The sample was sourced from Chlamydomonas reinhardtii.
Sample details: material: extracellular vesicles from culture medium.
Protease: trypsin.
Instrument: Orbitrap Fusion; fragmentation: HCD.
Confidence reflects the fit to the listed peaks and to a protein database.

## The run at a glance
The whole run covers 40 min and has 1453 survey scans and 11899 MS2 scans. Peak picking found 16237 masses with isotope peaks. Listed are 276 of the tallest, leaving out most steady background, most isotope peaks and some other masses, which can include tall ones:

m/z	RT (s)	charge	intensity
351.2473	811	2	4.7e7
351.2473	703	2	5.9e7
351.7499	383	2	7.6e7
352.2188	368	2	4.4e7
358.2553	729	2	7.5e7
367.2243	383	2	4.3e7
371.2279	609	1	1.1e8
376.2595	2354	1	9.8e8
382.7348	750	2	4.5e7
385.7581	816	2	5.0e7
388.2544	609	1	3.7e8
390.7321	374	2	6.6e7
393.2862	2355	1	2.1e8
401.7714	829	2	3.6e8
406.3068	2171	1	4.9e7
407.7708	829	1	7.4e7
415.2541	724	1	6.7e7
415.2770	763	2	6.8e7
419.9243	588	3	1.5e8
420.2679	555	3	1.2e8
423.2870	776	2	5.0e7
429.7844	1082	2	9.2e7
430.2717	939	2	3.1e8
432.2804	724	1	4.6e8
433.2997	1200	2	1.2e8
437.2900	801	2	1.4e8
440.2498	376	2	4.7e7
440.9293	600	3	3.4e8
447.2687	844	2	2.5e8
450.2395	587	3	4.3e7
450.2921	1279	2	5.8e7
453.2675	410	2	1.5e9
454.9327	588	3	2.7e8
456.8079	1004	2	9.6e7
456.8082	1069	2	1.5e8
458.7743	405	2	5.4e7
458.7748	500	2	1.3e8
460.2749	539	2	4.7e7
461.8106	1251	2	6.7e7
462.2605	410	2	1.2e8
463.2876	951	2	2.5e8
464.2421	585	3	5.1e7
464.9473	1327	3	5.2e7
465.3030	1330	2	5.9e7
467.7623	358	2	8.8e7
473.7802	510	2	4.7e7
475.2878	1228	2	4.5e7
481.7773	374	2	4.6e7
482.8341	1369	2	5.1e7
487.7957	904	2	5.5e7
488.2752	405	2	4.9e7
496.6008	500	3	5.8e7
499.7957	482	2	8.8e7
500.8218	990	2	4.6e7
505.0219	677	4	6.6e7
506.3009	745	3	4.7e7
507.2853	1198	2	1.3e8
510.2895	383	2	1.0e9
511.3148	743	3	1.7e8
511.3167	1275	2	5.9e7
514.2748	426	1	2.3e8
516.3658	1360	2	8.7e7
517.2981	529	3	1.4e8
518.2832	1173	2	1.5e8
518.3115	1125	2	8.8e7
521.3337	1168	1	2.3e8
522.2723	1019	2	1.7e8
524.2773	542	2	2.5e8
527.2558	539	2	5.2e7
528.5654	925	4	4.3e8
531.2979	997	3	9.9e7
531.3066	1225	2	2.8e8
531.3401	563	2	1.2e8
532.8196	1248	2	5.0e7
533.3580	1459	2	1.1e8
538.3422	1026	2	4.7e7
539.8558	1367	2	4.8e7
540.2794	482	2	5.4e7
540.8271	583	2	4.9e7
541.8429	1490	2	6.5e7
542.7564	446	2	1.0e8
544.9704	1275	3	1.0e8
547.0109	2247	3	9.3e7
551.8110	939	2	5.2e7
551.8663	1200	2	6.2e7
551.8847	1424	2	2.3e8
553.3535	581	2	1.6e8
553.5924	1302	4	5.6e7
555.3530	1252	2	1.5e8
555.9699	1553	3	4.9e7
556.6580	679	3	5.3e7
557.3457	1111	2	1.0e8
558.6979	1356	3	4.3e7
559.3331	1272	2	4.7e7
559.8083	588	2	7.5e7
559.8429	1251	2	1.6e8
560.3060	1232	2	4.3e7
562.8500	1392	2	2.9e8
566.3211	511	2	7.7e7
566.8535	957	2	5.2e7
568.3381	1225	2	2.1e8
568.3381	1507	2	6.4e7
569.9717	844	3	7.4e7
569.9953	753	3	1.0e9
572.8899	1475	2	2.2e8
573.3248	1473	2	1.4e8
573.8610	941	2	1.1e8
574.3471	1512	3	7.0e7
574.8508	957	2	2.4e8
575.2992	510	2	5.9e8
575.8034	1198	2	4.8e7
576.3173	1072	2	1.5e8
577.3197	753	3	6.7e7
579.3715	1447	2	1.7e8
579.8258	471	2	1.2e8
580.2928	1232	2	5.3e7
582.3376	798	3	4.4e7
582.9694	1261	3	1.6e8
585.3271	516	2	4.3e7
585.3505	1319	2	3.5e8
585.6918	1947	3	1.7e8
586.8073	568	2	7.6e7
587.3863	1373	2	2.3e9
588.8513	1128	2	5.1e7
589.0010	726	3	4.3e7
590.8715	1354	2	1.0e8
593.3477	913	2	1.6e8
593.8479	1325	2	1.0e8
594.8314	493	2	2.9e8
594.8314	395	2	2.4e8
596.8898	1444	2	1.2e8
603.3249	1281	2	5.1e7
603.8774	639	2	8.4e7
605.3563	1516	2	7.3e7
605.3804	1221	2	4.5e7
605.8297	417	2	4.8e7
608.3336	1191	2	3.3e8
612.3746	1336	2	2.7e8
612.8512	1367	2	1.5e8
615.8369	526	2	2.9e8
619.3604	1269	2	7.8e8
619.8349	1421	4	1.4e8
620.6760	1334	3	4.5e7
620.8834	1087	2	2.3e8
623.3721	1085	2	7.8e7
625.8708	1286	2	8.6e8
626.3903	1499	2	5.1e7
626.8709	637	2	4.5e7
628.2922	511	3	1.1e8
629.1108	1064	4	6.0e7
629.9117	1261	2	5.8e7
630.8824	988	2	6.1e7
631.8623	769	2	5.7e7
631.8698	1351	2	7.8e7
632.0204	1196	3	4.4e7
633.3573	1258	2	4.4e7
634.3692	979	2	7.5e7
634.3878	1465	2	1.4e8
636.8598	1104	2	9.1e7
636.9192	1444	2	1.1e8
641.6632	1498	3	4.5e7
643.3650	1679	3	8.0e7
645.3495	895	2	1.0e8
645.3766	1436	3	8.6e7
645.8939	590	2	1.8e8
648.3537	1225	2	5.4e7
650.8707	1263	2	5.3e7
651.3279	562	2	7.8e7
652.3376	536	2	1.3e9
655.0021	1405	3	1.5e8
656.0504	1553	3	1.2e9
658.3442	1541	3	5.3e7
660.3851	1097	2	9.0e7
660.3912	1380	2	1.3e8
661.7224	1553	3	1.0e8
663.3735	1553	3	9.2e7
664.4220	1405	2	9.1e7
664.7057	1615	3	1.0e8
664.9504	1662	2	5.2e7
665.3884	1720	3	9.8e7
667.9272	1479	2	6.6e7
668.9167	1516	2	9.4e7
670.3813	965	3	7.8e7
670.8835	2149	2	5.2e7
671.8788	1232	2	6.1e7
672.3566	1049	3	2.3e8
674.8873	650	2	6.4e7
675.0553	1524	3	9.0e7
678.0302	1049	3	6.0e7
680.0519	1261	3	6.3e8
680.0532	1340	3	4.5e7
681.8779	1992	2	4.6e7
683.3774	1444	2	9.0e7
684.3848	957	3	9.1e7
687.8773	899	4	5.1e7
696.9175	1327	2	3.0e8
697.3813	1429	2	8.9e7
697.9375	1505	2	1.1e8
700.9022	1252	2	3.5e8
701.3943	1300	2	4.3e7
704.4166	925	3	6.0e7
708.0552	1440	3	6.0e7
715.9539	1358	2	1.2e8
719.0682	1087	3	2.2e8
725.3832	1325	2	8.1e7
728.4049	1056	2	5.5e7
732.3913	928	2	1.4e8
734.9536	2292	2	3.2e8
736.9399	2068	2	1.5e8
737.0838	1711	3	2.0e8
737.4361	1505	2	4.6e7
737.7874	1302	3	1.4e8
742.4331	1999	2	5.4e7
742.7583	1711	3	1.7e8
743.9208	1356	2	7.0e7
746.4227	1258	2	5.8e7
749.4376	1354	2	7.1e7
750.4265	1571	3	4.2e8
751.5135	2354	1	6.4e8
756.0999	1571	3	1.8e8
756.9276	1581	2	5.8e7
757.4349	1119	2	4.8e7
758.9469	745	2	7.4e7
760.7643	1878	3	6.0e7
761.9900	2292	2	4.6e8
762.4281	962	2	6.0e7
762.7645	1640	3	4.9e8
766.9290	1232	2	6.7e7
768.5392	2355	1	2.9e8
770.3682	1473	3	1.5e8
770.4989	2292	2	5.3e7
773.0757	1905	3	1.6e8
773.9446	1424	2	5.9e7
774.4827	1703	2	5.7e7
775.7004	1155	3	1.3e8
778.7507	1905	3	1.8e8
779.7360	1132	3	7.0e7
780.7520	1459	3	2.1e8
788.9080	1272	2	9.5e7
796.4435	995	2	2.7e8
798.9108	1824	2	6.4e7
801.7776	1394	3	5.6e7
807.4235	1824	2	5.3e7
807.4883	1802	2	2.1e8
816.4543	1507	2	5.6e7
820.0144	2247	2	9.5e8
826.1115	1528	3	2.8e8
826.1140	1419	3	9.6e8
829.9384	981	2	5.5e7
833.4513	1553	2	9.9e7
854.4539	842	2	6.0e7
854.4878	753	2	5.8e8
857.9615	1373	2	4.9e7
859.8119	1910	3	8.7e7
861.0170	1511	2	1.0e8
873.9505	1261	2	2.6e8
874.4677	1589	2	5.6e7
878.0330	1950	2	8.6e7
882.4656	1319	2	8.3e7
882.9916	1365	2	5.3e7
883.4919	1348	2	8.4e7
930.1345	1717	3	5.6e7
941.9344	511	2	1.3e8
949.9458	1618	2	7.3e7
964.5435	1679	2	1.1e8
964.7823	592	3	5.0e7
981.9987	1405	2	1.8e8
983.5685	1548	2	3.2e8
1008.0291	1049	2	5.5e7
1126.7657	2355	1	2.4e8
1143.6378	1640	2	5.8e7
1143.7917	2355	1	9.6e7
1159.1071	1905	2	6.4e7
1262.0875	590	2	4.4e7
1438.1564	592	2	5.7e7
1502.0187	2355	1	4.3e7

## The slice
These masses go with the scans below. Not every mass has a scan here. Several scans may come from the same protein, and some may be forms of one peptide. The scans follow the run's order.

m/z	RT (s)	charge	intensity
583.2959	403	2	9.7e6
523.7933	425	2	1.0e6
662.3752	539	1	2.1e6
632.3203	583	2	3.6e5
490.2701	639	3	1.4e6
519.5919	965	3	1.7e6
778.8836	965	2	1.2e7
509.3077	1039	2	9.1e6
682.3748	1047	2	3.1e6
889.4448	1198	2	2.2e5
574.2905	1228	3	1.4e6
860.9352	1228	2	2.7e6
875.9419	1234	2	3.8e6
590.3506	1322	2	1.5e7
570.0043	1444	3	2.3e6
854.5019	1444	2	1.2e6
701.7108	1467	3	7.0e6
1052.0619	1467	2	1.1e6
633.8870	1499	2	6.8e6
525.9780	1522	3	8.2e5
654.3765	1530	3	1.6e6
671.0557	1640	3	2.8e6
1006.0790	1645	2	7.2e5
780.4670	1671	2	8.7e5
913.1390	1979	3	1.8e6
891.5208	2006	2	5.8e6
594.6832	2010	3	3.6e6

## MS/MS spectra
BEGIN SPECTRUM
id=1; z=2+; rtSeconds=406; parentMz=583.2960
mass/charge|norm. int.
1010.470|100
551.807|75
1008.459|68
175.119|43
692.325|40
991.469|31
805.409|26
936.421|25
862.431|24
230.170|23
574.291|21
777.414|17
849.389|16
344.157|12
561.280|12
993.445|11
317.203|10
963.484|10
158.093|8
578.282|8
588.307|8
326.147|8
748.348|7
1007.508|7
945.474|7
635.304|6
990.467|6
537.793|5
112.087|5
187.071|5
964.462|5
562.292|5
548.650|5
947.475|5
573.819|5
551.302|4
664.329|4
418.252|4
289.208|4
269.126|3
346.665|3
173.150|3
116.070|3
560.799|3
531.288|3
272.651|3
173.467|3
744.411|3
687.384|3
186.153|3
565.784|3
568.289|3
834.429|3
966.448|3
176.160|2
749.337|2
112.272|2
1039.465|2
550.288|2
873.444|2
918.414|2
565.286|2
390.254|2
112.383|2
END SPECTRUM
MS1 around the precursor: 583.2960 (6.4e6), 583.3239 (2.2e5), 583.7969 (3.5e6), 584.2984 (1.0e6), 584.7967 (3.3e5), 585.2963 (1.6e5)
Interpretation: [TMT6plex]-STC[Carbamidomethyl]GGLGER
Assignment confidence: 99%
From: Chitinase (CHLRE_10g458350v5, A0A2K3DBP7)
Fragment annotation:
175.12	y1
692.33	b5
991.47	b8
805.41	b6
862.43	b7
230.17	tag ion
574.29	p-H2O++
777.41	a6
849.39	y8
344.16	y3-NH3
317.20	b1
963.48	a8
158.09	y1-NH3
578.28	b3
588.31	y6
748.35	y7
635.30	b4
112.09	imm(R-NH3)
664.33	a5
418.25	b2
289.21	a1
531.29	y5
550.29	a3
390.25	a2

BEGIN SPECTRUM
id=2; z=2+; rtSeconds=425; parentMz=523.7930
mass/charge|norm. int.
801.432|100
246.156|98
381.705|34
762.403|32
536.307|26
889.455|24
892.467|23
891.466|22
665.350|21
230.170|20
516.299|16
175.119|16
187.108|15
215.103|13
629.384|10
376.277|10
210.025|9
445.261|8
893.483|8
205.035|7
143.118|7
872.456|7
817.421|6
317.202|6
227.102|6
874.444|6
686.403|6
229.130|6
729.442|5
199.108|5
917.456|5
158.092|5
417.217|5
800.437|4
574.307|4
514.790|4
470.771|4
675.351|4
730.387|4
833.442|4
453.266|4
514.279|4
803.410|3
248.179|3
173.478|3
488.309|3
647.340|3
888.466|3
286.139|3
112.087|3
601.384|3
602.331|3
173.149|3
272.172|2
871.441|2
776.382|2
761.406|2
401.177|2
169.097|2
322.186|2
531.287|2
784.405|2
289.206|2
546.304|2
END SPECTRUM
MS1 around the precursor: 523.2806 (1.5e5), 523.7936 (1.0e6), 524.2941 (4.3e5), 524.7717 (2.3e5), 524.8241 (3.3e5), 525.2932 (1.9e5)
Interpretation: [TMT6plex]-SQALGDAR
Assignment confidence: 99%
From: Heat shock protein 90C (HSP90C, Q66T67)
Fragment annotation:
801.43	b6
246.16	y2
230.17	tag ion
516.30	b3
175.12	y1
629.38	b4
445.26	b2
317.20	b1
686.40	b5
229.13	y2-NH3
158.09	y1-NH3
514.79	p-H2O++
730.39	y7
488.31	a3
286.14	internal-LGD
112.09	imm(R-NH3)
601.38	a4
602.33	y6
401.18	y4-NH3
531.29	y5
784.41	b6-NH3
289.21	a1

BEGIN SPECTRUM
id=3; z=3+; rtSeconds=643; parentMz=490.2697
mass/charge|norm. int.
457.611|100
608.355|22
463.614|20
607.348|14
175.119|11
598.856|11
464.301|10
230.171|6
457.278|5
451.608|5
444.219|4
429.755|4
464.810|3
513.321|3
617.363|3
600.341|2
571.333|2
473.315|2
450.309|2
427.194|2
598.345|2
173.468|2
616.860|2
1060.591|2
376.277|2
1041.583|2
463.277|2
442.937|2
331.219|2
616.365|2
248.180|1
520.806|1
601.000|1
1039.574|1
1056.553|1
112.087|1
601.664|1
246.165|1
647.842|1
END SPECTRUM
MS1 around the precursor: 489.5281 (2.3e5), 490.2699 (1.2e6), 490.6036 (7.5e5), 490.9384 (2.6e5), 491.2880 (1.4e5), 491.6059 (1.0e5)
Interpretation: no peptide assigned

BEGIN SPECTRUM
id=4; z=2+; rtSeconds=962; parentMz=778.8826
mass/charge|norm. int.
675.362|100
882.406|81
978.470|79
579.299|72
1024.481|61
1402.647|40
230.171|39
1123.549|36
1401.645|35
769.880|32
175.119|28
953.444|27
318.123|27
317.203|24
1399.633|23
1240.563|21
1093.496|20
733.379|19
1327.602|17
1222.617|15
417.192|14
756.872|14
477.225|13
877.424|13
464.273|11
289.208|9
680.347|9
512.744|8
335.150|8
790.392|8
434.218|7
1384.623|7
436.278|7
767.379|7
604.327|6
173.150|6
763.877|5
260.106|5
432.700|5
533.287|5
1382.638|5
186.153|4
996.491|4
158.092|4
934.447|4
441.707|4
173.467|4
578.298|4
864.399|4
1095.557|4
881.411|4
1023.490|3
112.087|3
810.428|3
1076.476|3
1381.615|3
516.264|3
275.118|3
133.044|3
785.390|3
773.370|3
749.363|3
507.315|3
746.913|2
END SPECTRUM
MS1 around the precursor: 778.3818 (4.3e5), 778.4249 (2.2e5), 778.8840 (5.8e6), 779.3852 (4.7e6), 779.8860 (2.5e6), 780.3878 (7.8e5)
Interpretation: [TMT6plex]-SFDTSDAAVVC[Carbamidomethyl]R
Assignment confidence: 99%
From: Chitinase (CHLRE_10g458350v5, A0A2K3DBP7)
Fragment annotation:
675.36	y6
882.41	b6
978.47	y9
579.30	b3
1024.48	b8
230.17	tag ion
1123.55	b9
769.88	p-H2O++
175.12	y1
953.44	b7
318.12	y2-NH3
317.20	b1
1240.56	y11
1093.50	y10
1222.62	b10
417.19	y3-NH3
877.42	y8
464.27	b2
289.21	a1
680.35	b4
335.15	y2
790.39	y7
434.22	y3
436.28	a2
767.38	b5
604.33	y5
260.11	internal-VC[Carbamidomethyl]
533.29	y4
1382.64	b11
996.49	a8
158.09	y1-NH3
864.40	b6-H2O
1095.56	a9
112.09	imm(R-NH3)
1076.48	y10-NH3
516.26	y4-NH3
133.04	imm(C(cam))
773.37	y7-NH3
749.36	b5-H2O

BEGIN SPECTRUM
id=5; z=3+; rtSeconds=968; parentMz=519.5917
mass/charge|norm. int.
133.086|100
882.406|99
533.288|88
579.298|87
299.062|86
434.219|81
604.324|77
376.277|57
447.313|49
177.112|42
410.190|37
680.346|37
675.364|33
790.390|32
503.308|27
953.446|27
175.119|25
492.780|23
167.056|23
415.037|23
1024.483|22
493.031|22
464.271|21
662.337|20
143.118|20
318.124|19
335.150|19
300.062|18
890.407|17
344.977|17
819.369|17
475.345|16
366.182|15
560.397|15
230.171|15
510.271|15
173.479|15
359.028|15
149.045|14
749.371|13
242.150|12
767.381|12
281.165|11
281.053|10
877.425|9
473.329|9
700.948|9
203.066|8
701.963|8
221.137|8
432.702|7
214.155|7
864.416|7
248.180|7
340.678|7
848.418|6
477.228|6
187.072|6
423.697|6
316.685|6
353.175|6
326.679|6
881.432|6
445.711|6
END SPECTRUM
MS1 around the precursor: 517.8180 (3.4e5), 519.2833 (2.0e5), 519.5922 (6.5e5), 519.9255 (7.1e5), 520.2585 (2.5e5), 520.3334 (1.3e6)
Same neutral mass as scan 4, in a different charge state and at about the same time. Shared peaks include scan 4's y1, y2, y3, y4, y5, y6, y7 and y8.
Interpretation: [TMT6plex]-SFDTSDAAVVC[Carbamidomethyl]R
Assignment confidence: 99%
From: Chitinase (CHLRE_10g458350v5, A0A2K3DBP7)
Fragment annotation:
882.41	b6
533.29	y4
579.30	b3
434.22	y3
604.32	y5
680.35	b4
675.36	y6
790.39	y7
953.45	b7
175.12	y1
1024.48	b8
464.27	b2
662.34	b4-H2O
318.12	y2-NH3
335.15	y2
230.17	tag ion
749.37	b5-H2O
242.15	internal-AAV
767.38	b5
877.43	y8
203.07	internal-SD
187.07	internal-DA

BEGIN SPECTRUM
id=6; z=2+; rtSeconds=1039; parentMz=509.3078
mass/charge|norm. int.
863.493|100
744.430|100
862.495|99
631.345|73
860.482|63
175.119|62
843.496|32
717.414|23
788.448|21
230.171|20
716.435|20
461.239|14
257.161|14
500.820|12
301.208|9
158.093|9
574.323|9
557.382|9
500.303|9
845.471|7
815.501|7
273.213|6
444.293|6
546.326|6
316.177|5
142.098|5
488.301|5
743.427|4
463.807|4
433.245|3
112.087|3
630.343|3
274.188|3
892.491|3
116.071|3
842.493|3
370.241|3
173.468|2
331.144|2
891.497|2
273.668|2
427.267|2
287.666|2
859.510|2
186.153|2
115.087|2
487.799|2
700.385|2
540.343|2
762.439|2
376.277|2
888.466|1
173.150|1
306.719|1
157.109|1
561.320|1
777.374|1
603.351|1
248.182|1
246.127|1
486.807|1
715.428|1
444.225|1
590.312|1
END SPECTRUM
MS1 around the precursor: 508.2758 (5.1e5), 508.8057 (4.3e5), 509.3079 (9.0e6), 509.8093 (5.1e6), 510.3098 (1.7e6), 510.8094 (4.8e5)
Interpretation: [TMT6plex]-AC[Carbamidomethyl]LGLVR
Assignment confidence: 99%
From: Chitinase (CHLRE_10g458350v5, A0A2K3DBP7)
Fragment annotation:
744.43	b5
631.35	b4
175.12	y1
843.50	b6
717.41	y6
230.17	tag ion
716.44	a5
461.24	b2
257.16	y2-NH3
301.21	b1
158.09	y1-NH3
574.32	b3
557.38	y5
500.30	p-H2O++
815.50	a6
273.21	a1
444.29	y4
546.33	a3
433.25	a2
112.09	imm(R-NH3)
274.19	y2
331.14	internal-C[Carbamidomethyl]LG
427.27	y4-NH3
700.39	y6-NH3
157.11	y1-H2O
603.35	a4
444.23	internal-C[Carbamidomethyl]LGL

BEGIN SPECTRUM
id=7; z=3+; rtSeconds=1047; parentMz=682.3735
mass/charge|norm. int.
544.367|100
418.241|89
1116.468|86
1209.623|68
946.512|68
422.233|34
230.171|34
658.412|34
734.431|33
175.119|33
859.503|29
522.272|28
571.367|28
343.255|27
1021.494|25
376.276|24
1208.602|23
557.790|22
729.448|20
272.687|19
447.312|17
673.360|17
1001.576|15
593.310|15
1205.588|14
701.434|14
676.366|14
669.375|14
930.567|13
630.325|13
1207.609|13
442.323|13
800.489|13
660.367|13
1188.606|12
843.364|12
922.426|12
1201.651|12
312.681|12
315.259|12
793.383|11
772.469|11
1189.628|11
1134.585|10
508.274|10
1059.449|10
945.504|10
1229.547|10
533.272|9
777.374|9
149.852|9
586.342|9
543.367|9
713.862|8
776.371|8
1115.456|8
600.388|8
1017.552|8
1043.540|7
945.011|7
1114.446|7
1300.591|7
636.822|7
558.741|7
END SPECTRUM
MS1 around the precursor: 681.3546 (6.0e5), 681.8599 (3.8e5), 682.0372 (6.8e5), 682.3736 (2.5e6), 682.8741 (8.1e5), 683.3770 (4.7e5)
Interpretation: [TMT6plex]-RDVQDAEAASATIQIAR picked at isotope +1
Assignment confidence: 99%
From: Chitinase (CHLRE_10g458350v5, A0A2K3DBP7)
Fragment annotation:
422.23	b5++
230.17	tag ion
175.12	y1
859.50	y8
522.27	b7++
557.79	b8++
1001.58	y10
593.31	b9++
701.43	y6
676.37	p-NH3+++
1201.65	y12
772.47	y7
713.86	b12-H2O++
600.39	y5
1043.54	b7
636.82	b10++

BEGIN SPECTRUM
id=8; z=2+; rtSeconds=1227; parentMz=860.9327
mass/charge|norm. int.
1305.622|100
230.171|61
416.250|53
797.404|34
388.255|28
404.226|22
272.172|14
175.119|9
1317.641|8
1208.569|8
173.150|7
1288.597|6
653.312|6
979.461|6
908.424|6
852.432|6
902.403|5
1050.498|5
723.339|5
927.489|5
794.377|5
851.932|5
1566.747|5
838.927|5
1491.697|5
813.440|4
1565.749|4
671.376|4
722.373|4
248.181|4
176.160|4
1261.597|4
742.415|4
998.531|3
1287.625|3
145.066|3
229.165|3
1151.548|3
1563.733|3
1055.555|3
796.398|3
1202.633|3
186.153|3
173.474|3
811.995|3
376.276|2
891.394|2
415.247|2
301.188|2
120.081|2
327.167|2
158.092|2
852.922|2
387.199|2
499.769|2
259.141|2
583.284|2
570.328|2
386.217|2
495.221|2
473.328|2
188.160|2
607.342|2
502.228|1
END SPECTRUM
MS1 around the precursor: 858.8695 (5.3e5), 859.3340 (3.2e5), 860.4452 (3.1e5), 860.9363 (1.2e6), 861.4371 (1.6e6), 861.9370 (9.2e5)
Interpretation: [TMT6plex]-WPGTAANAGFDQTR
Assignment confidence: 99%
From: Chitinase (CHLRE_10g458350v5, A0A2K3DBP7)
Fragment annotation:
1305.62	y13
230.17	tag ion
416.25	b1
388.26	a1
404.23	y3
175.12	y1
1317.64	b11
1208.57	y12
1288.60	y13-NH3
653.31	y13++
979.46	y9
908.42	y8
852.43	p-NH3++
1050.50	y10
723.34	y6
927.49	b7
794.38	y7
851.93	p-H2O++
813.44	b6
671.38	b4
742.42	b5
998.53	b8
1287.63	y13-H2O
1151.55	y11
1055.56	b9
1202.63	b10
891.39	y8-NH3
120.08	imm(F)
327.17	internal-PGTA
158.09	y1-NH3
387.20	y3-NH3
259.14	y2-NH3
570.33	b3
386.22	y3-H2O
502.23	y4-NH3

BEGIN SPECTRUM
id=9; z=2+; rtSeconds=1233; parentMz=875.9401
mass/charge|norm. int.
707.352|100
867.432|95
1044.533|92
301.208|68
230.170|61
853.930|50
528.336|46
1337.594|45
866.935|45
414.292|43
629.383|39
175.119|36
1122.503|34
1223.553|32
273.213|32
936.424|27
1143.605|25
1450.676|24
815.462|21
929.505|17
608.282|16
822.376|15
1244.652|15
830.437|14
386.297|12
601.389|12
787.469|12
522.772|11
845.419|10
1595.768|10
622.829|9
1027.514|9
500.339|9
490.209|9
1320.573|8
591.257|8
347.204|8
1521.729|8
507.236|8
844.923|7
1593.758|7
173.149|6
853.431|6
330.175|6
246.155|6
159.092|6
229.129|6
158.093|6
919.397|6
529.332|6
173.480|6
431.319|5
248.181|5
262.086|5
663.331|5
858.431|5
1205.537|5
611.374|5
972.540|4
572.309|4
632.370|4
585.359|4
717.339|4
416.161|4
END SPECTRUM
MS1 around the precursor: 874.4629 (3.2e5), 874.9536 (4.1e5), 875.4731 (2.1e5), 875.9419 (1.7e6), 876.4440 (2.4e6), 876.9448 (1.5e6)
Interpretation: [TMT6plex]-ALNTWNDVTC[Carbamidomethyl]TAR
Assignment confidence: 99%
From: Chitinase (CHLRE_10g458350v5, A0A2K3DBP7)
Fragment annotation:
707.35	y6
867.43	p-NH3++
1044.53	b7
301.21	b1
230.17	tag ion
528.34	b3
1337.59	y11
866.94	p-H2O++
414.29	b2
629.38	b4
175.12	y1
1122.50	y9
1223.55	y10
273.21	a1
936.42	y8
1143.61	b8
1450.68	y12
815.46	b5
929.51	b6
608.28	y5
822.38	y7
1244.65	b9
386.30	a2
601.39	a4
787.47	a5
1027.51	b7-NH3
500.34	a3
490.21	y4-NH3
1320.57	y11-NH3
591.26	y5-NH3
347.20	y3
507.24	y4
330.18	y3-NH3
246.16	y2
159.09	imm(W)
229.13	y2-NH3
158.09	y1-NH3
919.40	y8-NH3
262.09	internal-TC[Carbamidomethyl]
1205.54	y10-H2O
611.37	b4-H2O

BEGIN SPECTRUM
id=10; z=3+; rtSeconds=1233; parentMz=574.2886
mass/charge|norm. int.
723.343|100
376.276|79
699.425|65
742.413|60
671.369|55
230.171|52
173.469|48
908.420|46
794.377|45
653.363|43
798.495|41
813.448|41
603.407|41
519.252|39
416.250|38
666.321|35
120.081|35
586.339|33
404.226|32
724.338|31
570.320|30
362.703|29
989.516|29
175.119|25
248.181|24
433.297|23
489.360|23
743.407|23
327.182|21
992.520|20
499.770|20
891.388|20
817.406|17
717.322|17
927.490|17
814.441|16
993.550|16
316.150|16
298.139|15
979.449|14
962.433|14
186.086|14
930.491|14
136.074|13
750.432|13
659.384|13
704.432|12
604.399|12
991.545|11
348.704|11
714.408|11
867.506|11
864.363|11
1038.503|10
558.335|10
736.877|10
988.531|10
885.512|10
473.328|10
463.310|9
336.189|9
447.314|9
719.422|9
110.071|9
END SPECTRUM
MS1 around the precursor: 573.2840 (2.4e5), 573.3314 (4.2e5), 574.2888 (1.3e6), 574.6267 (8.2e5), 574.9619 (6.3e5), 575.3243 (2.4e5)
The same neutral mass as scan 8, at another charge and at about the same time. The peaks in common include that scan's b6, b7, y1, y3, y6, y7, y8 and y9.
Interpretation: [TMT6plex]-WPGTAANAGFDQTR
Assignment confidence: 90%
From: Chitinase (CHLRE_10g458350v5, A0A2K3DBP7)
Fragment annotation:
723.34	y6
742.41	b5
671.37	b4
230.17	tag ion
908.42	y8
794.38	y7
653.36	b4-H2O
813.45	b6
519.25	y4
416.25	b1
666.32	y5
120.08	imm(F)
404.23	y3
570.32	b3
175.12	y1
891.39	y8-NH3
927.49	b7
979.45	y9
962.43	y9-NH3
186.09	internal-AN

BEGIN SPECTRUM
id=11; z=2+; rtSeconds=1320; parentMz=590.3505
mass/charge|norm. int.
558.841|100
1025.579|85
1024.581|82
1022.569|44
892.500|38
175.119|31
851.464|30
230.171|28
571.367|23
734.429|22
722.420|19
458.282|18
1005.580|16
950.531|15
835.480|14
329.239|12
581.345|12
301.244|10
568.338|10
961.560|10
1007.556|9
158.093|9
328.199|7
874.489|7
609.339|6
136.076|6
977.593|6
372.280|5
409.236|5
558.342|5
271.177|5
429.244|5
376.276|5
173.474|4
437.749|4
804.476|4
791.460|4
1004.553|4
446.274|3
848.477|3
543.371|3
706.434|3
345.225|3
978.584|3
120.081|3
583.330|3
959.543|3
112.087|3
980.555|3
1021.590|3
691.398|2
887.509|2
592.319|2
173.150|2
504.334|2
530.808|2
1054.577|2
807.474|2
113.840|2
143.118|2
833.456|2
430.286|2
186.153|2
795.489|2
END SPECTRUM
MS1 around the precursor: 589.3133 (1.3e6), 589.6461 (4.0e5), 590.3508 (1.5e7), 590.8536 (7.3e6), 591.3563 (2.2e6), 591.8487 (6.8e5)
Interpretation: [TMT6plex]-VELYTGLR
Assignment confidence: 99%
From: Chitinase (CHLRE_10g458350v5, A0A2K3DBP7)
Fragment annotation:
892.50	b6
175.12	y1
851.46	y7
230.17	tag ion
571.37	b3
734.43	b4
722.42	y6
458.28	b2
1005.58	b7
835.48	b5
329.24	b1
581.35	p-H2O++
301.24	a1
158.09	y1-NH3
328.20	y3-NH3
874.49	b6-H2O
609.34	y5
136.08	imm(Y)
977.59	a7
271.18	y2-NH3
429.24	y4-NH3
446.27	y4
543.37	a3
706.43	a4
345.23	y3
112.09	imm(R-NH3)
833.46	y7-H2O
430.29	a2

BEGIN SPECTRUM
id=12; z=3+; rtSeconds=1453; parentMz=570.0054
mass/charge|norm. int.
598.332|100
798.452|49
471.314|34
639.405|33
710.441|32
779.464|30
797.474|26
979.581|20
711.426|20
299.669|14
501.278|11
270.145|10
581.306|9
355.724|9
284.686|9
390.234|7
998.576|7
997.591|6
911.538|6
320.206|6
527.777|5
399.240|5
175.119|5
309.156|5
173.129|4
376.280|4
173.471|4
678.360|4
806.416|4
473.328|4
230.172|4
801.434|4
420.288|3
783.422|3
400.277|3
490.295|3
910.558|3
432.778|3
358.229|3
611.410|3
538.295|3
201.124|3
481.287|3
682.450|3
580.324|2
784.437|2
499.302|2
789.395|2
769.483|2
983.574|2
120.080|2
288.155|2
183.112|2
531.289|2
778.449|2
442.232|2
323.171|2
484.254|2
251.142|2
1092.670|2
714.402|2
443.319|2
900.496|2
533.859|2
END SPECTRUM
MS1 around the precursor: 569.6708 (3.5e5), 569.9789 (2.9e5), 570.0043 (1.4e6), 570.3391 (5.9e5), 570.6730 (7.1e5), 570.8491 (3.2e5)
Interpretation: [TMT6plex]-GLAPAASLSLPPQTR
Assignment confidence: 99%
From: Chitinase (CHLRE_10g458350v5, A0A2K3DBP7)
Fragment annotation:
598.33	y5
798.45	y7
471.31	b3
639.41	b5
710.44	b6
779.46	b7-H2O
797.47	b7
979.58	b9-H2O
299.67	y5++
501.28	y4
270.15	internal-SLS-H2O
581.31	y5-NH3
997.59	b9
911.54	y8
175.12	y1
173.13	internal-SL-CO
230.17	tag ion
400.28	b2
910.56	b8
611.41	a5
201.12	internal-SL
682.45	a6
580.32	y5-H2O
769.48	a7
288.16	internal-SLS
183.11	internal-SL-H2O
323.17	internal-PPQ
484.25	y4-NH3
251.14	y4++
1092.67	b10-H2O
443.32	a3

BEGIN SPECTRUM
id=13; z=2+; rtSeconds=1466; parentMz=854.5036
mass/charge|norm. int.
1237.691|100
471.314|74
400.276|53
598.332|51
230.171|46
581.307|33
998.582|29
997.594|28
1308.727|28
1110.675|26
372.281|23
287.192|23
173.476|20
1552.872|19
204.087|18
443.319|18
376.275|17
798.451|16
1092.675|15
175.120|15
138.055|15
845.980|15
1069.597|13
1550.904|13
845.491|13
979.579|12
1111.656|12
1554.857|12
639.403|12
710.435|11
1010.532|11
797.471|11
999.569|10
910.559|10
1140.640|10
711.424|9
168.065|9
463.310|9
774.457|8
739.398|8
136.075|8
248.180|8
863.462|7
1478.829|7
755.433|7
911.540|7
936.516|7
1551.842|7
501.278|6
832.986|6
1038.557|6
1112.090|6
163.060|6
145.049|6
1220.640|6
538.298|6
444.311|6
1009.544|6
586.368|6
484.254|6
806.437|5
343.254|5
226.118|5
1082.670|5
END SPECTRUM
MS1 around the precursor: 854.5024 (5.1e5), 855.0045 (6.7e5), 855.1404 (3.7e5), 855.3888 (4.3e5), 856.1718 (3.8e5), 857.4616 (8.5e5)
The same neutral mass as scan 12, at another charge and at about the same time. The peaks in common include that scan's b7, b8, b9, y1, y4, y5, y7 and y8.
Interpretation: [TMT6plex]-GLAPAASLSLPPQTR
Assignment confidence: 99%
From: Chitinase (CHLRE_10g458350v5, A0A2K3DBP7)
Fragment annotation:
1237.69	y12
471.31	b3
400.28	b2
598.33	y5
230.17	tag ion
581.31	y5-NH3
997.59	b9
1308.73	y13
1110.68	b10
372.28	a2
287.19	b1
443.32	a3
798.45	y7
1092.68	b10-H2O
175.12	y1
845.98	p-NH3++
1069.60	y10
845.49	p-H2O++
979.58	b9-H2O
639.40	b5
710.44	b6
797.47	b7
910.56	b8
1140.64	y11
711.42	y6
911.54	y8
501.28	y4
484.25	y4-NH3
226.12	internal-PQ

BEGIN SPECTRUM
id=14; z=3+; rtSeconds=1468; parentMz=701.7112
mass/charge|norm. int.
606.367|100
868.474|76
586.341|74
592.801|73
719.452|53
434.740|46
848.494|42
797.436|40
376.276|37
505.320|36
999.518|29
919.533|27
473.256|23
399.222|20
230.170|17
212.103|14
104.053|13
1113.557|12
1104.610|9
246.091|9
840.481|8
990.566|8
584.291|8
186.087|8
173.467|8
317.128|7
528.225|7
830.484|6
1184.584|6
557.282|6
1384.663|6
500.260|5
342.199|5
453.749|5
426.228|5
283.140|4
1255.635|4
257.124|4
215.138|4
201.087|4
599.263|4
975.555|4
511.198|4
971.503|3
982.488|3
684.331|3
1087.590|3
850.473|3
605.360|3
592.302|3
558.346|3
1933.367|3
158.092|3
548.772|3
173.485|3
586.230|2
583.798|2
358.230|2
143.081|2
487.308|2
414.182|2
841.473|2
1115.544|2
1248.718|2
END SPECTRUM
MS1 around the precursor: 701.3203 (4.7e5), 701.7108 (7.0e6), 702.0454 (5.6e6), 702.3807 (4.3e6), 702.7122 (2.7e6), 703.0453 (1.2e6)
Interpretation: [TMT6plex]-QDLPNAMNAAEITEK[TMT6plex]
Assignment confidence: 99%
From: ADP-ribosylation factor (CHLRE_02g142687v5, A8IL29)
Fragment annotation:
606.37	y3
868.47	b6
586.34	b3
719.45	y4
848.49	y5
797.44	b5
376.28	y1
505.32	y2
999.52	b7
919.53	y6
473.26	b2
230.17	tag ion
212.10	internal-PN
104.05	imm(M)
1113.56	b8
1104.61	y8
246.09	internal-MN
840.48	a6
990.57	y7
186.09	internal-NA
317.13	internal-NAM
528.23	internal-PNAMN
830.48	y5-H2O
1384.66	b11
283.14	internal-PNA
1255.64	b10
257.12	internal-NAA
215.14	internal-IT
201.09	internal-AE
599.26	internal-PNAMNA
982.49	b7-NH3
1087.59	y8-NH3
558.35	a3
158.09	internal-NA-CO
358.23	b1
143.08	internal-AA
487.31	y2-H2O
414.18	internal-PNAM

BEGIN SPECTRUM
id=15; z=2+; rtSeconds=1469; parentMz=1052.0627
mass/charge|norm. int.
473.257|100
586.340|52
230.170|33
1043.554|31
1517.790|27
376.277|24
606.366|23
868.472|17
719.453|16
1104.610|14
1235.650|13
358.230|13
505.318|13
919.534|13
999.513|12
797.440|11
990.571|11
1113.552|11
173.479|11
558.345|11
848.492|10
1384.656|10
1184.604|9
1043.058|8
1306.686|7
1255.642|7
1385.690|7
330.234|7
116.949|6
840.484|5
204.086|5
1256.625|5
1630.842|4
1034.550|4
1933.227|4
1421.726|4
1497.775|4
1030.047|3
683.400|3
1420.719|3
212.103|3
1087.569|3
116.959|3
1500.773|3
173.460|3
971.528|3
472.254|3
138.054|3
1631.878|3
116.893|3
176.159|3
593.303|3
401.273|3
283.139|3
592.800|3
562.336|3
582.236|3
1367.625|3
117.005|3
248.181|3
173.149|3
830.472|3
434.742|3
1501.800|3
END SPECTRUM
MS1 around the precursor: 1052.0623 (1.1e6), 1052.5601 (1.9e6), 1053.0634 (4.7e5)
The same neutral mass as scan 14, at another charge and at about the same time. Shared peaks include scan 14's y1, y2, y3, y4, y5, y6, y7 and y8.
Interpretation: [TMT6plex]-QDLPNAMNAAEITEK[TMT6plex]
Assignment confidence: 99%
From: ADP-ribosylation factor (CHLRE_02g142687v5, A8IL29)
Fragment annotation:
473.26	b2
586.34	b3
230.17	tag ion
1043.55	p-NH3++
1517.79	y12
376.28	y1
606.37	y3
868.47	b6
719.45	y4
1104.61	y8
1235.65	y9
358.23	b1
505.32	y2
919.53	y6
999.51	b7
797.44	b5
990.57	y7
1113.55	b8
558.35	a3
848.49	y5
1384.66	b11
1184.60	b9
1043.06	p-H2O++
1306.69	y10
1255.64	b10
330.23	a1
840.48	a6
1630.84	y13
1421.73	y11 isotope
1497.78	b12
683.40	b4
1420.72	y11
212.10	internal-PN
1087.57	y8-NH3
1500.77	y12-NH3
283.14	internal-PNA
1367.63	b11-NH3
830.47	y5-H2O

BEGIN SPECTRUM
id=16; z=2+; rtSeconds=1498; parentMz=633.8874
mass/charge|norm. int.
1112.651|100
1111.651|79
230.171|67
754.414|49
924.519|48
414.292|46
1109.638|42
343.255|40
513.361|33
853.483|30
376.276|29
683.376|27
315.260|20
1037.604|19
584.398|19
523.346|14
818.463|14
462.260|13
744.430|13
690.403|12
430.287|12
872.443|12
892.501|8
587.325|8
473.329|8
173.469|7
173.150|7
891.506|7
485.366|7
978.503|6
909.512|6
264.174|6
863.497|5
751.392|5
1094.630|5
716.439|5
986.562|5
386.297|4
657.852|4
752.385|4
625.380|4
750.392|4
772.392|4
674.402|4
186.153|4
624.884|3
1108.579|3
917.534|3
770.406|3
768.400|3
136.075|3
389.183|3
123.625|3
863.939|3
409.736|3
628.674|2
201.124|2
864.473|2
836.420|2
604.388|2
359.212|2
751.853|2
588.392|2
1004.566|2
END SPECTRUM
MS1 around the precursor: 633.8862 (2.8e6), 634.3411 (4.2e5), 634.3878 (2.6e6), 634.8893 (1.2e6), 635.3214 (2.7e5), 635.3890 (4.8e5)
Interpretation: [TMT6plex]-LAVAC[Carbamidomethyl]FK[TMT6plex]
Assignment confidence: 99%
From: Chitinase (CHLRE_10g458350v5, A0A2K3DBP7)
Fragment annotation:
230.17	tag ion
754.41	y4
924.52	y6
414.29	b2
343.26	b1
513.36	b3
853.48	y5
376.28	y1
683.38	y3
315.26	a1
584.40	b4
523.35	y2
744.43	b5
891.51	b6
485.37	a3
863.50	a6
716.44	a5
386.30	a2
625.38	p-NH3++
624.88	p-H2O++

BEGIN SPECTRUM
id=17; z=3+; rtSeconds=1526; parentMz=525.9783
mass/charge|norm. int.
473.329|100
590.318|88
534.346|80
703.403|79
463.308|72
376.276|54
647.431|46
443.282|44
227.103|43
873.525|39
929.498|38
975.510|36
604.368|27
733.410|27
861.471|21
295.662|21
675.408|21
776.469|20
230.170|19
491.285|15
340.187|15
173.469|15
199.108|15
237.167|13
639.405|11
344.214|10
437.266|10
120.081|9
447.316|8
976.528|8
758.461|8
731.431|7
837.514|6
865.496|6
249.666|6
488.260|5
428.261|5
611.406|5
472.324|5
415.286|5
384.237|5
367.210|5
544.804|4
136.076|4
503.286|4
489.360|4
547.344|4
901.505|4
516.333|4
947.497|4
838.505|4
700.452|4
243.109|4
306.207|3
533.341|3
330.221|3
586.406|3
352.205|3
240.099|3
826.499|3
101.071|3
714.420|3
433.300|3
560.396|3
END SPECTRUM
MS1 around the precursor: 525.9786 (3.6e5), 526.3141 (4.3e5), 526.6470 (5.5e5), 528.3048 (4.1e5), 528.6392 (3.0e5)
Interpretation: [TMT6plex]-NVM[Oxidation]IPELASK[TMT6plex]
Assignment confidence: 99%
From: Chitinase (CHLRE_10g458350v5, A0A2K3DBP7)
Fragment annotation:
590.32	b3
534.35	y3
703.40	b4
463.31	y2
376.28	y1
647.43	y4
443.28	b2
227.10	internal-PE
873.53	y6
929.50	b6
675.41	a4
776.47	y5
230.17	tag ion
340.19	internal-IPE
199.11	internal-PE-CO
639.41	b4-CH4SO
344.21	b1
437.27	y6++
758.46	y5-H2O
865.50	b6-CH4SO
428.26	y6-H2O++
415.29	a2
901.51	a6
516.33	y3-H2O

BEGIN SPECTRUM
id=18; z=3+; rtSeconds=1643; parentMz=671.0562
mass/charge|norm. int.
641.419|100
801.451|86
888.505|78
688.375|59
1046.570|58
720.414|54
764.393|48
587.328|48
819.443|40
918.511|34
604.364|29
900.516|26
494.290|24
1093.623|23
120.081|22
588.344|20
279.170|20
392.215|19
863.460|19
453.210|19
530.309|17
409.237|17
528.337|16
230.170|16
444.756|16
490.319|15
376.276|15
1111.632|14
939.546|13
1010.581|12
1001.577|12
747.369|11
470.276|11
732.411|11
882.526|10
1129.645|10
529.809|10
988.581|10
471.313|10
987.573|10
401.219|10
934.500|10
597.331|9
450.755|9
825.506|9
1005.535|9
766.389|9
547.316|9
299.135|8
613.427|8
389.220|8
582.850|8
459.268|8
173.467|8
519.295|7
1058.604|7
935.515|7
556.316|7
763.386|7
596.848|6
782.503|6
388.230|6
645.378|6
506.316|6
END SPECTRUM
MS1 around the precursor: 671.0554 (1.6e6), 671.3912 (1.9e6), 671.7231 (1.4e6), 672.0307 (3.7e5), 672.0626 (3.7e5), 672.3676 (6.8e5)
Interpretation: [TMT6plex]-QLGLPSGGATVLTGAAAAAR
Assignment confidence: 99%
From: Chitinase (CHLRE_10g458350v5, A0A2K3DBP7)
Fragment annotation:
641.42	b4
801.45	y9
688.38	y8
587.33	y7
1093.62	b10-H2O
530.31	y6
528.34	b3
230.17	tag ion
1111.63	b10
939.55	b8
1010.58	b9
1001.58	y11
882.53	b7
1129.65	y13
471.31	b2
825.51	b6
299.14	internal-PSGG
613.43	a4
459.27	y5
556.32	y13-H2O++
388.23	y4

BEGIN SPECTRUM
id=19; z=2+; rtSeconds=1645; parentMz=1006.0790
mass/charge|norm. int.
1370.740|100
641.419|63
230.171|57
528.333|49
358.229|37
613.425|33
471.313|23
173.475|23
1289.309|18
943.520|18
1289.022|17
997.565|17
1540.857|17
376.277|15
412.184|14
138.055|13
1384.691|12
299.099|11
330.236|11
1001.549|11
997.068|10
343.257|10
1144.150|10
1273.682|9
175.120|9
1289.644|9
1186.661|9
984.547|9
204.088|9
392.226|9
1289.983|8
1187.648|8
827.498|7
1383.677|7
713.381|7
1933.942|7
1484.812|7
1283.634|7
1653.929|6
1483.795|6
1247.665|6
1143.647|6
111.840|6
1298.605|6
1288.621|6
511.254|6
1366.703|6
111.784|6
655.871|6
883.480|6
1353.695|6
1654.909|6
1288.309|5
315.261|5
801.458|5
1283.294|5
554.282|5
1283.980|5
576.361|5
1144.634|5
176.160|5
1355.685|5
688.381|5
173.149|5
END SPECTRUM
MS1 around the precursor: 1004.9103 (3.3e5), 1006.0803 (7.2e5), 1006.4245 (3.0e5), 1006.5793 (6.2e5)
The same neutral mass as scan 18, at another charge and at about the same time. The peaks in common include that scan's b2, b3, b4, y8 and y9.
Interpretation: [TMT6plex]-QLGLPSGGATVLTGAAAAAR
Assignment confidence: 90%
From: Chitinase (CHLRE_10g458350v5, A0A2K3DBP7)
Fragment annotation:
1370.74	y16
641.42	b4
230.17	tag ion
528.33	b3
358.23	b1
613.43	a4
471.31	b2
997.57	p-NH3++
1540.86	y18
330.24	a1
997.07	p-H2O++
1273.68	y15
175.12	y1
1186.66	y14
984.55	y11-NH3
1653.93	y19
1353.70	y16-NH3
801.46	y9
688.38	y8

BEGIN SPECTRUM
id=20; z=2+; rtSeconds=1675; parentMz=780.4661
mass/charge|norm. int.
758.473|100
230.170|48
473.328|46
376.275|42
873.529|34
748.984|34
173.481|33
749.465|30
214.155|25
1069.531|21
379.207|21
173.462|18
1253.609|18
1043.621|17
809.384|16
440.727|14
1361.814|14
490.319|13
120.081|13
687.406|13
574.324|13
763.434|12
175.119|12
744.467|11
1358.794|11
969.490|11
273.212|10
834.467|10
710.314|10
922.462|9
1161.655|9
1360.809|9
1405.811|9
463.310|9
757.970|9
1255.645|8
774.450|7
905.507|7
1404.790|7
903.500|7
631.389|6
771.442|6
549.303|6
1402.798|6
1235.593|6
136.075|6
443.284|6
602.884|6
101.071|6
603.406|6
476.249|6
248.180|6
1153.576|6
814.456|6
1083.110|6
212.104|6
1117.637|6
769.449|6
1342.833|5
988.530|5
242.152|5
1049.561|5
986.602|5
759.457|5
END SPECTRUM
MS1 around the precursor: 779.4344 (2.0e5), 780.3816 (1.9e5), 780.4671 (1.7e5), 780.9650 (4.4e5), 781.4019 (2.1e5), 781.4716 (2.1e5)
Against scan 17, this peptide measures about 16.00 Da lighter. Recurring here: scan 17's b2, y1, y2 and y6. Shifted by that mass: scan 17's b3 to 574.32, b4 to 687.41.
Interpretation: [TMT6plex]-NVMIPELASK[TMT6plex]
Assignment confidence: 95%
From: Chitinase (CHLRE_10g458350v5, A0A2K3DBP7)
Fragment annotation:
758.47	y5-H2O
230.17	tag ion
376.28	y1
873.53	y6
687.41	b4
574.32	b3
463.31	y2
443.28	b2
1117.64	y8
986.60	y7
759.46	y5-NH3

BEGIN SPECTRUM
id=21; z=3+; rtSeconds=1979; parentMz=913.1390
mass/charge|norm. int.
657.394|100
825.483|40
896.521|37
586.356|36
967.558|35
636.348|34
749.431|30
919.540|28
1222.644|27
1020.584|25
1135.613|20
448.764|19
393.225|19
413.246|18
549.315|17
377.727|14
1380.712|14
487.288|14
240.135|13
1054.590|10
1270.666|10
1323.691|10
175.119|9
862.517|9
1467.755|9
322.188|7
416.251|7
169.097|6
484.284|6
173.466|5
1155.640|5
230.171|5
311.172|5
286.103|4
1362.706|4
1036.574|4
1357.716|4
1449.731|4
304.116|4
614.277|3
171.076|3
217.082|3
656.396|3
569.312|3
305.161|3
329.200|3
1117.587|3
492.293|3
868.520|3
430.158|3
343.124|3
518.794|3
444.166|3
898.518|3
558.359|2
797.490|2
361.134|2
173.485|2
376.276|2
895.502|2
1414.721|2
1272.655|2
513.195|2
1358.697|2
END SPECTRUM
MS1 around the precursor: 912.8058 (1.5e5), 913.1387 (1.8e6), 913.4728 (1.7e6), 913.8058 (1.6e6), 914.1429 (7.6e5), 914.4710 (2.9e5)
Interpretation: [TMT6plex]-WAVAPAAASTDSGTSDTGLLSGVAFR
Assignment confidence: 99%
From: Chitinase (CHLRE_10g458350v5, A0A2K3DBP7)
Fragment annotation:
657.39	b4
825.48	b6
896.52	b7
586.36	b3
967.56	b8
636.35	y6
749.43	y7
919.54	y9
1222.64	y12
1020.58	y10
1135.61	y11
393.23	y3
549.32	y5
1380.71	y14
487.29	b2
240.14	internal-APA
1054.59	b9
1270.67	b11
1323.69	y13
175.12	y1
862.52	y8
1467.76	y15
322.19	y2
416.25	b1
169.10	internal-AP
1155.64	b10
230.17	tag ion
311.17	internal-APAA
286.10	internal-STD-H2O
1362.71	y14-H2O
1036.57	b9-H2O
1449.73	y15-H2O
304.12	internal-STD
217.08	internal-TD
305.16	y2-NH3
492.29	y4
868.52	a7
558.36	a3
797.49	a6
361.13	internal-TDSG
1414.72	b13

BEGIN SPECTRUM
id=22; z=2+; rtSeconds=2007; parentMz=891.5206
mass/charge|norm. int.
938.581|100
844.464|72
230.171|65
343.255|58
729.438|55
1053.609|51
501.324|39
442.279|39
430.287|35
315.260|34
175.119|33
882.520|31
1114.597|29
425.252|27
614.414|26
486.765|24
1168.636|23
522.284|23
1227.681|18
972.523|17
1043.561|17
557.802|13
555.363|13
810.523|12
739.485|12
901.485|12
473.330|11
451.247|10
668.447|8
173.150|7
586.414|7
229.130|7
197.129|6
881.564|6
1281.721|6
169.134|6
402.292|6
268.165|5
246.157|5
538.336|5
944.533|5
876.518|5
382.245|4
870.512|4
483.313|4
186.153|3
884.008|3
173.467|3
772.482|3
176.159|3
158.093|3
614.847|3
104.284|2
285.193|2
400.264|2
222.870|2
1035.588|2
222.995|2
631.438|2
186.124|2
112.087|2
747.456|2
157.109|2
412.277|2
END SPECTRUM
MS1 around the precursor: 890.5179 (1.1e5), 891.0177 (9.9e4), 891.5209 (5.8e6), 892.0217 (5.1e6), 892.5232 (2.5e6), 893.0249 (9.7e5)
Interpretation: [TMT6plex]-LSALDDGAAALLPVAR
Assignment confidence: 99%
From: Chitinase (CHLRE_10g458350v5, A0A2K3DBP7)
Fragment annotation:
938.58	y10
844.46	b6
230.17	tag ion
343.26	b1
729.44	b5
1053.61	y11
501.32	b3
442.28	y4
430.29	b2
315.26	a1
175.12	y1
882.52	p-H2O++
1114.60	b10
425.25	y4-NH3
614.41	b4
1168.64	y12
1227.68	b11
972.52	b8
1043.56	b9
555.36	y5
810.52	y8
739.49	y7
901.49	b7
473.33	a3
668.45	y6
586.41	a4
229.13	y2-NH3
197.13	internal-PV
881.56	y9
1281.72	y13
169.13	internal-PV-CO
402.29	a2
268.17	internal-PVA
246.16	y2
538.34	y5-NH3
944.53	a8
483.31	b3-H2O
158.09	y1-NH3
1035.59	y11-H2O
112.09	imm(R-NH3)
157.11	y1-H2O
412.28	b2-H2O

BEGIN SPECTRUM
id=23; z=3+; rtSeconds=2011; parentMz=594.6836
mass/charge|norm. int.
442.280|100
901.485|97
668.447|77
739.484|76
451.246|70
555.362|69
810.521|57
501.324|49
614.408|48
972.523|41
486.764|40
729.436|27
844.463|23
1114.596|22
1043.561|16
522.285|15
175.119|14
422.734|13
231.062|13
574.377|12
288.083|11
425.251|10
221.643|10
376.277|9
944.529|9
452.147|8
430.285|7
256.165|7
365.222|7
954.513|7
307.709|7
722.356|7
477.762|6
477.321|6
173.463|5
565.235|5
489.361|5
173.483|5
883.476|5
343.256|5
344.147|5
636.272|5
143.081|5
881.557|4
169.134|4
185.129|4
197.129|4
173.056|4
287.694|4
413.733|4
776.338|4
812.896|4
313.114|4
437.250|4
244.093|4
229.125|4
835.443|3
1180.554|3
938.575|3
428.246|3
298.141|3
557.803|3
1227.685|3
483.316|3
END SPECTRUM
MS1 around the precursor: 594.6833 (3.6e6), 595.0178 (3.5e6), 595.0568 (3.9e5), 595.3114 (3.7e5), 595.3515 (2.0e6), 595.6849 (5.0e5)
The same neutral mass as scan 22, at another charge and at about the same time. Recurring here: that scan's y1, y4, y5, y6, y7, y8, y9 and y10.
Interpretation: [TMT6plex]-LSALDDGAAALLPVAR
Assignment confidence: 99%
From: Chitinase (CHLRE_10g458350v5, A0A2K3DBP7)
Fragment annotation:
442.28	y4
901.49	b7
668.45	y6
739.48	y7
555.36	y5
810.52	y8
501.32	b3
614.41	b4
972.52	b8
729.44	b5
844.46	b6
1114.60	b10
1043.56	b9
175.12	y1
231.06	internal-DD
288.08	internal-DDG
425.25	y4-NH3
221.64	y4++
944.53	a8
430.29	b2
256.17	internal-AAL
954.51	b8-H2O
883.48	b7-H2O
343.26	b1
344.15	internal-LDD
143.08	internal-AA
881.56	y9
169.13	internal-PV-CO
185.13	internal-AL
197.13	internal-PV
173.06	internal-DG
244.09	internal-DGA
938.58	y10
1227.69	b11
483.32	b3-H2O

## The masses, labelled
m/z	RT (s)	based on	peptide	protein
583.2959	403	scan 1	[TMT6plex]-STC[Carbamidomethyl]GGLGER	Chitinase (A0A2K3DBP7)
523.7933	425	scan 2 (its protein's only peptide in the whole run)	[TMT6plex]-SQALGDAR	HSP90C (rests on one peptide)
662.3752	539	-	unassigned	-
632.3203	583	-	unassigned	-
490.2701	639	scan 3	unassigned	-
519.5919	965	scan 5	[TMT6plex]-SFDTSDAAVVC[Carbamidomethyl]R	Chitinase (A0A2K3DBP7)
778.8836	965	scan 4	[TMT6plex]-SFDTSDAAVVC[Carbamidomethyl]R	Chitinase (A0A2K3DBP7)
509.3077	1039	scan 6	[TMT6plex]-AC[Carbamidomethyl]LGLVR	Chitinase (A0A2K3DBP7)
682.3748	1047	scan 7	[TMT6plex]-RDVQDAEAASATIQIAR picked at isotope +1	Chitinase (A0A2K3DBP7)
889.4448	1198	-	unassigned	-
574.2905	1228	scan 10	[TMT6plex]-WPGTAANAGFDQTR	Chitinase (A0A2K3DBP7)
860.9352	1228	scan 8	[TMT6plex]-WPGTAANAGFDQTR	Chitinase (A0A2K3DBP7)
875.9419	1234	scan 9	[TMT6plex]-ALNTWNDVTC[Carbamidomethyl]TAR	Chitinase (A0A2K3DBP7)
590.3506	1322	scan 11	[TMT6plex]-VELYTGLR	Chitinase (A0A2K3DBP7)
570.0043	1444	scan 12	[TMT6plex]-GLAPAASLSLPPQTR	Chitinase (A0A2K3DBP7)
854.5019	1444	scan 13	[TMT6plex]-GLAPAASLSLPPQTR	Chitinase (A0A2K3DBP7)
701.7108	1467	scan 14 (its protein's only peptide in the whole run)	[TMT6plex]-QDLPNAMNAAEITEK[TMT6plex]	ADP-ribosylation factor (A8IL29) (rests on one peptide)
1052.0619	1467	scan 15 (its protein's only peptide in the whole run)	[TMT6plex]-QDLPNAMNAAEITEK[TMT6plex]	ADP-ribosylation factor (A8IL29) (rests on one peptide)
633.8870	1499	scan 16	[TMT6plex]-LAVAC[Carbamidomethyl]FK[TMT6plex]	Chitinase (A0A2K3DBP7)
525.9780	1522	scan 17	[TMT6plex]-NVM[Oxidation]IPELASK[TMT6plex]	Chitinase (A0A2K3DBP7)
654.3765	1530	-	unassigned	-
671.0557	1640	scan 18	[TMT6plex]-QLGLPSGGATVLTGAAAAAR	Chitinase (A0A2K3DBP7)
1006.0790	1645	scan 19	[TMT6plex]-QLGLPSGGATVLTGAAAAAR	Chitinase (A0A2K3DBP7)
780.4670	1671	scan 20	[TMT6plex]-NVMIPELASK[TMT6plex]	Chitinase (A0A2K3DBP7)
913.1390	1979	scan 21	[TMT6plex]-WAVAPAAASTDSGTSDTGLLSGVAFR	Chitinase (A0A2K3DBP7)
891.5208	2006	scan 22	[TMT6plex]-LSALDDGAAALLPVAR	Chitinase (A0A2K3DBP7)
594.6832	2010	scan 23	[TMT6plex]-LSALDDGAAALLPVAR	Chitinase (A0A2K3DBP7)

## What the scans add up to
- Scans 1, 4, 5, 6, 7, 8, 9, 10, 11, 12, 13, 16, 17, 18, 19, 20, 21, 22 and 23: 13 peptides of Chitinase (CHLRE_10g458350v5, A0A2K3DBP7). These scans cover residues 207-238, 2626-2651, 3045-3060, 3214-3220, 3584-3591, 3633-3639, 4548-4564, 4795-4809, 5830-5842, 6899-6912, 7341-7349 and 7876-7885 of its 9051 residues.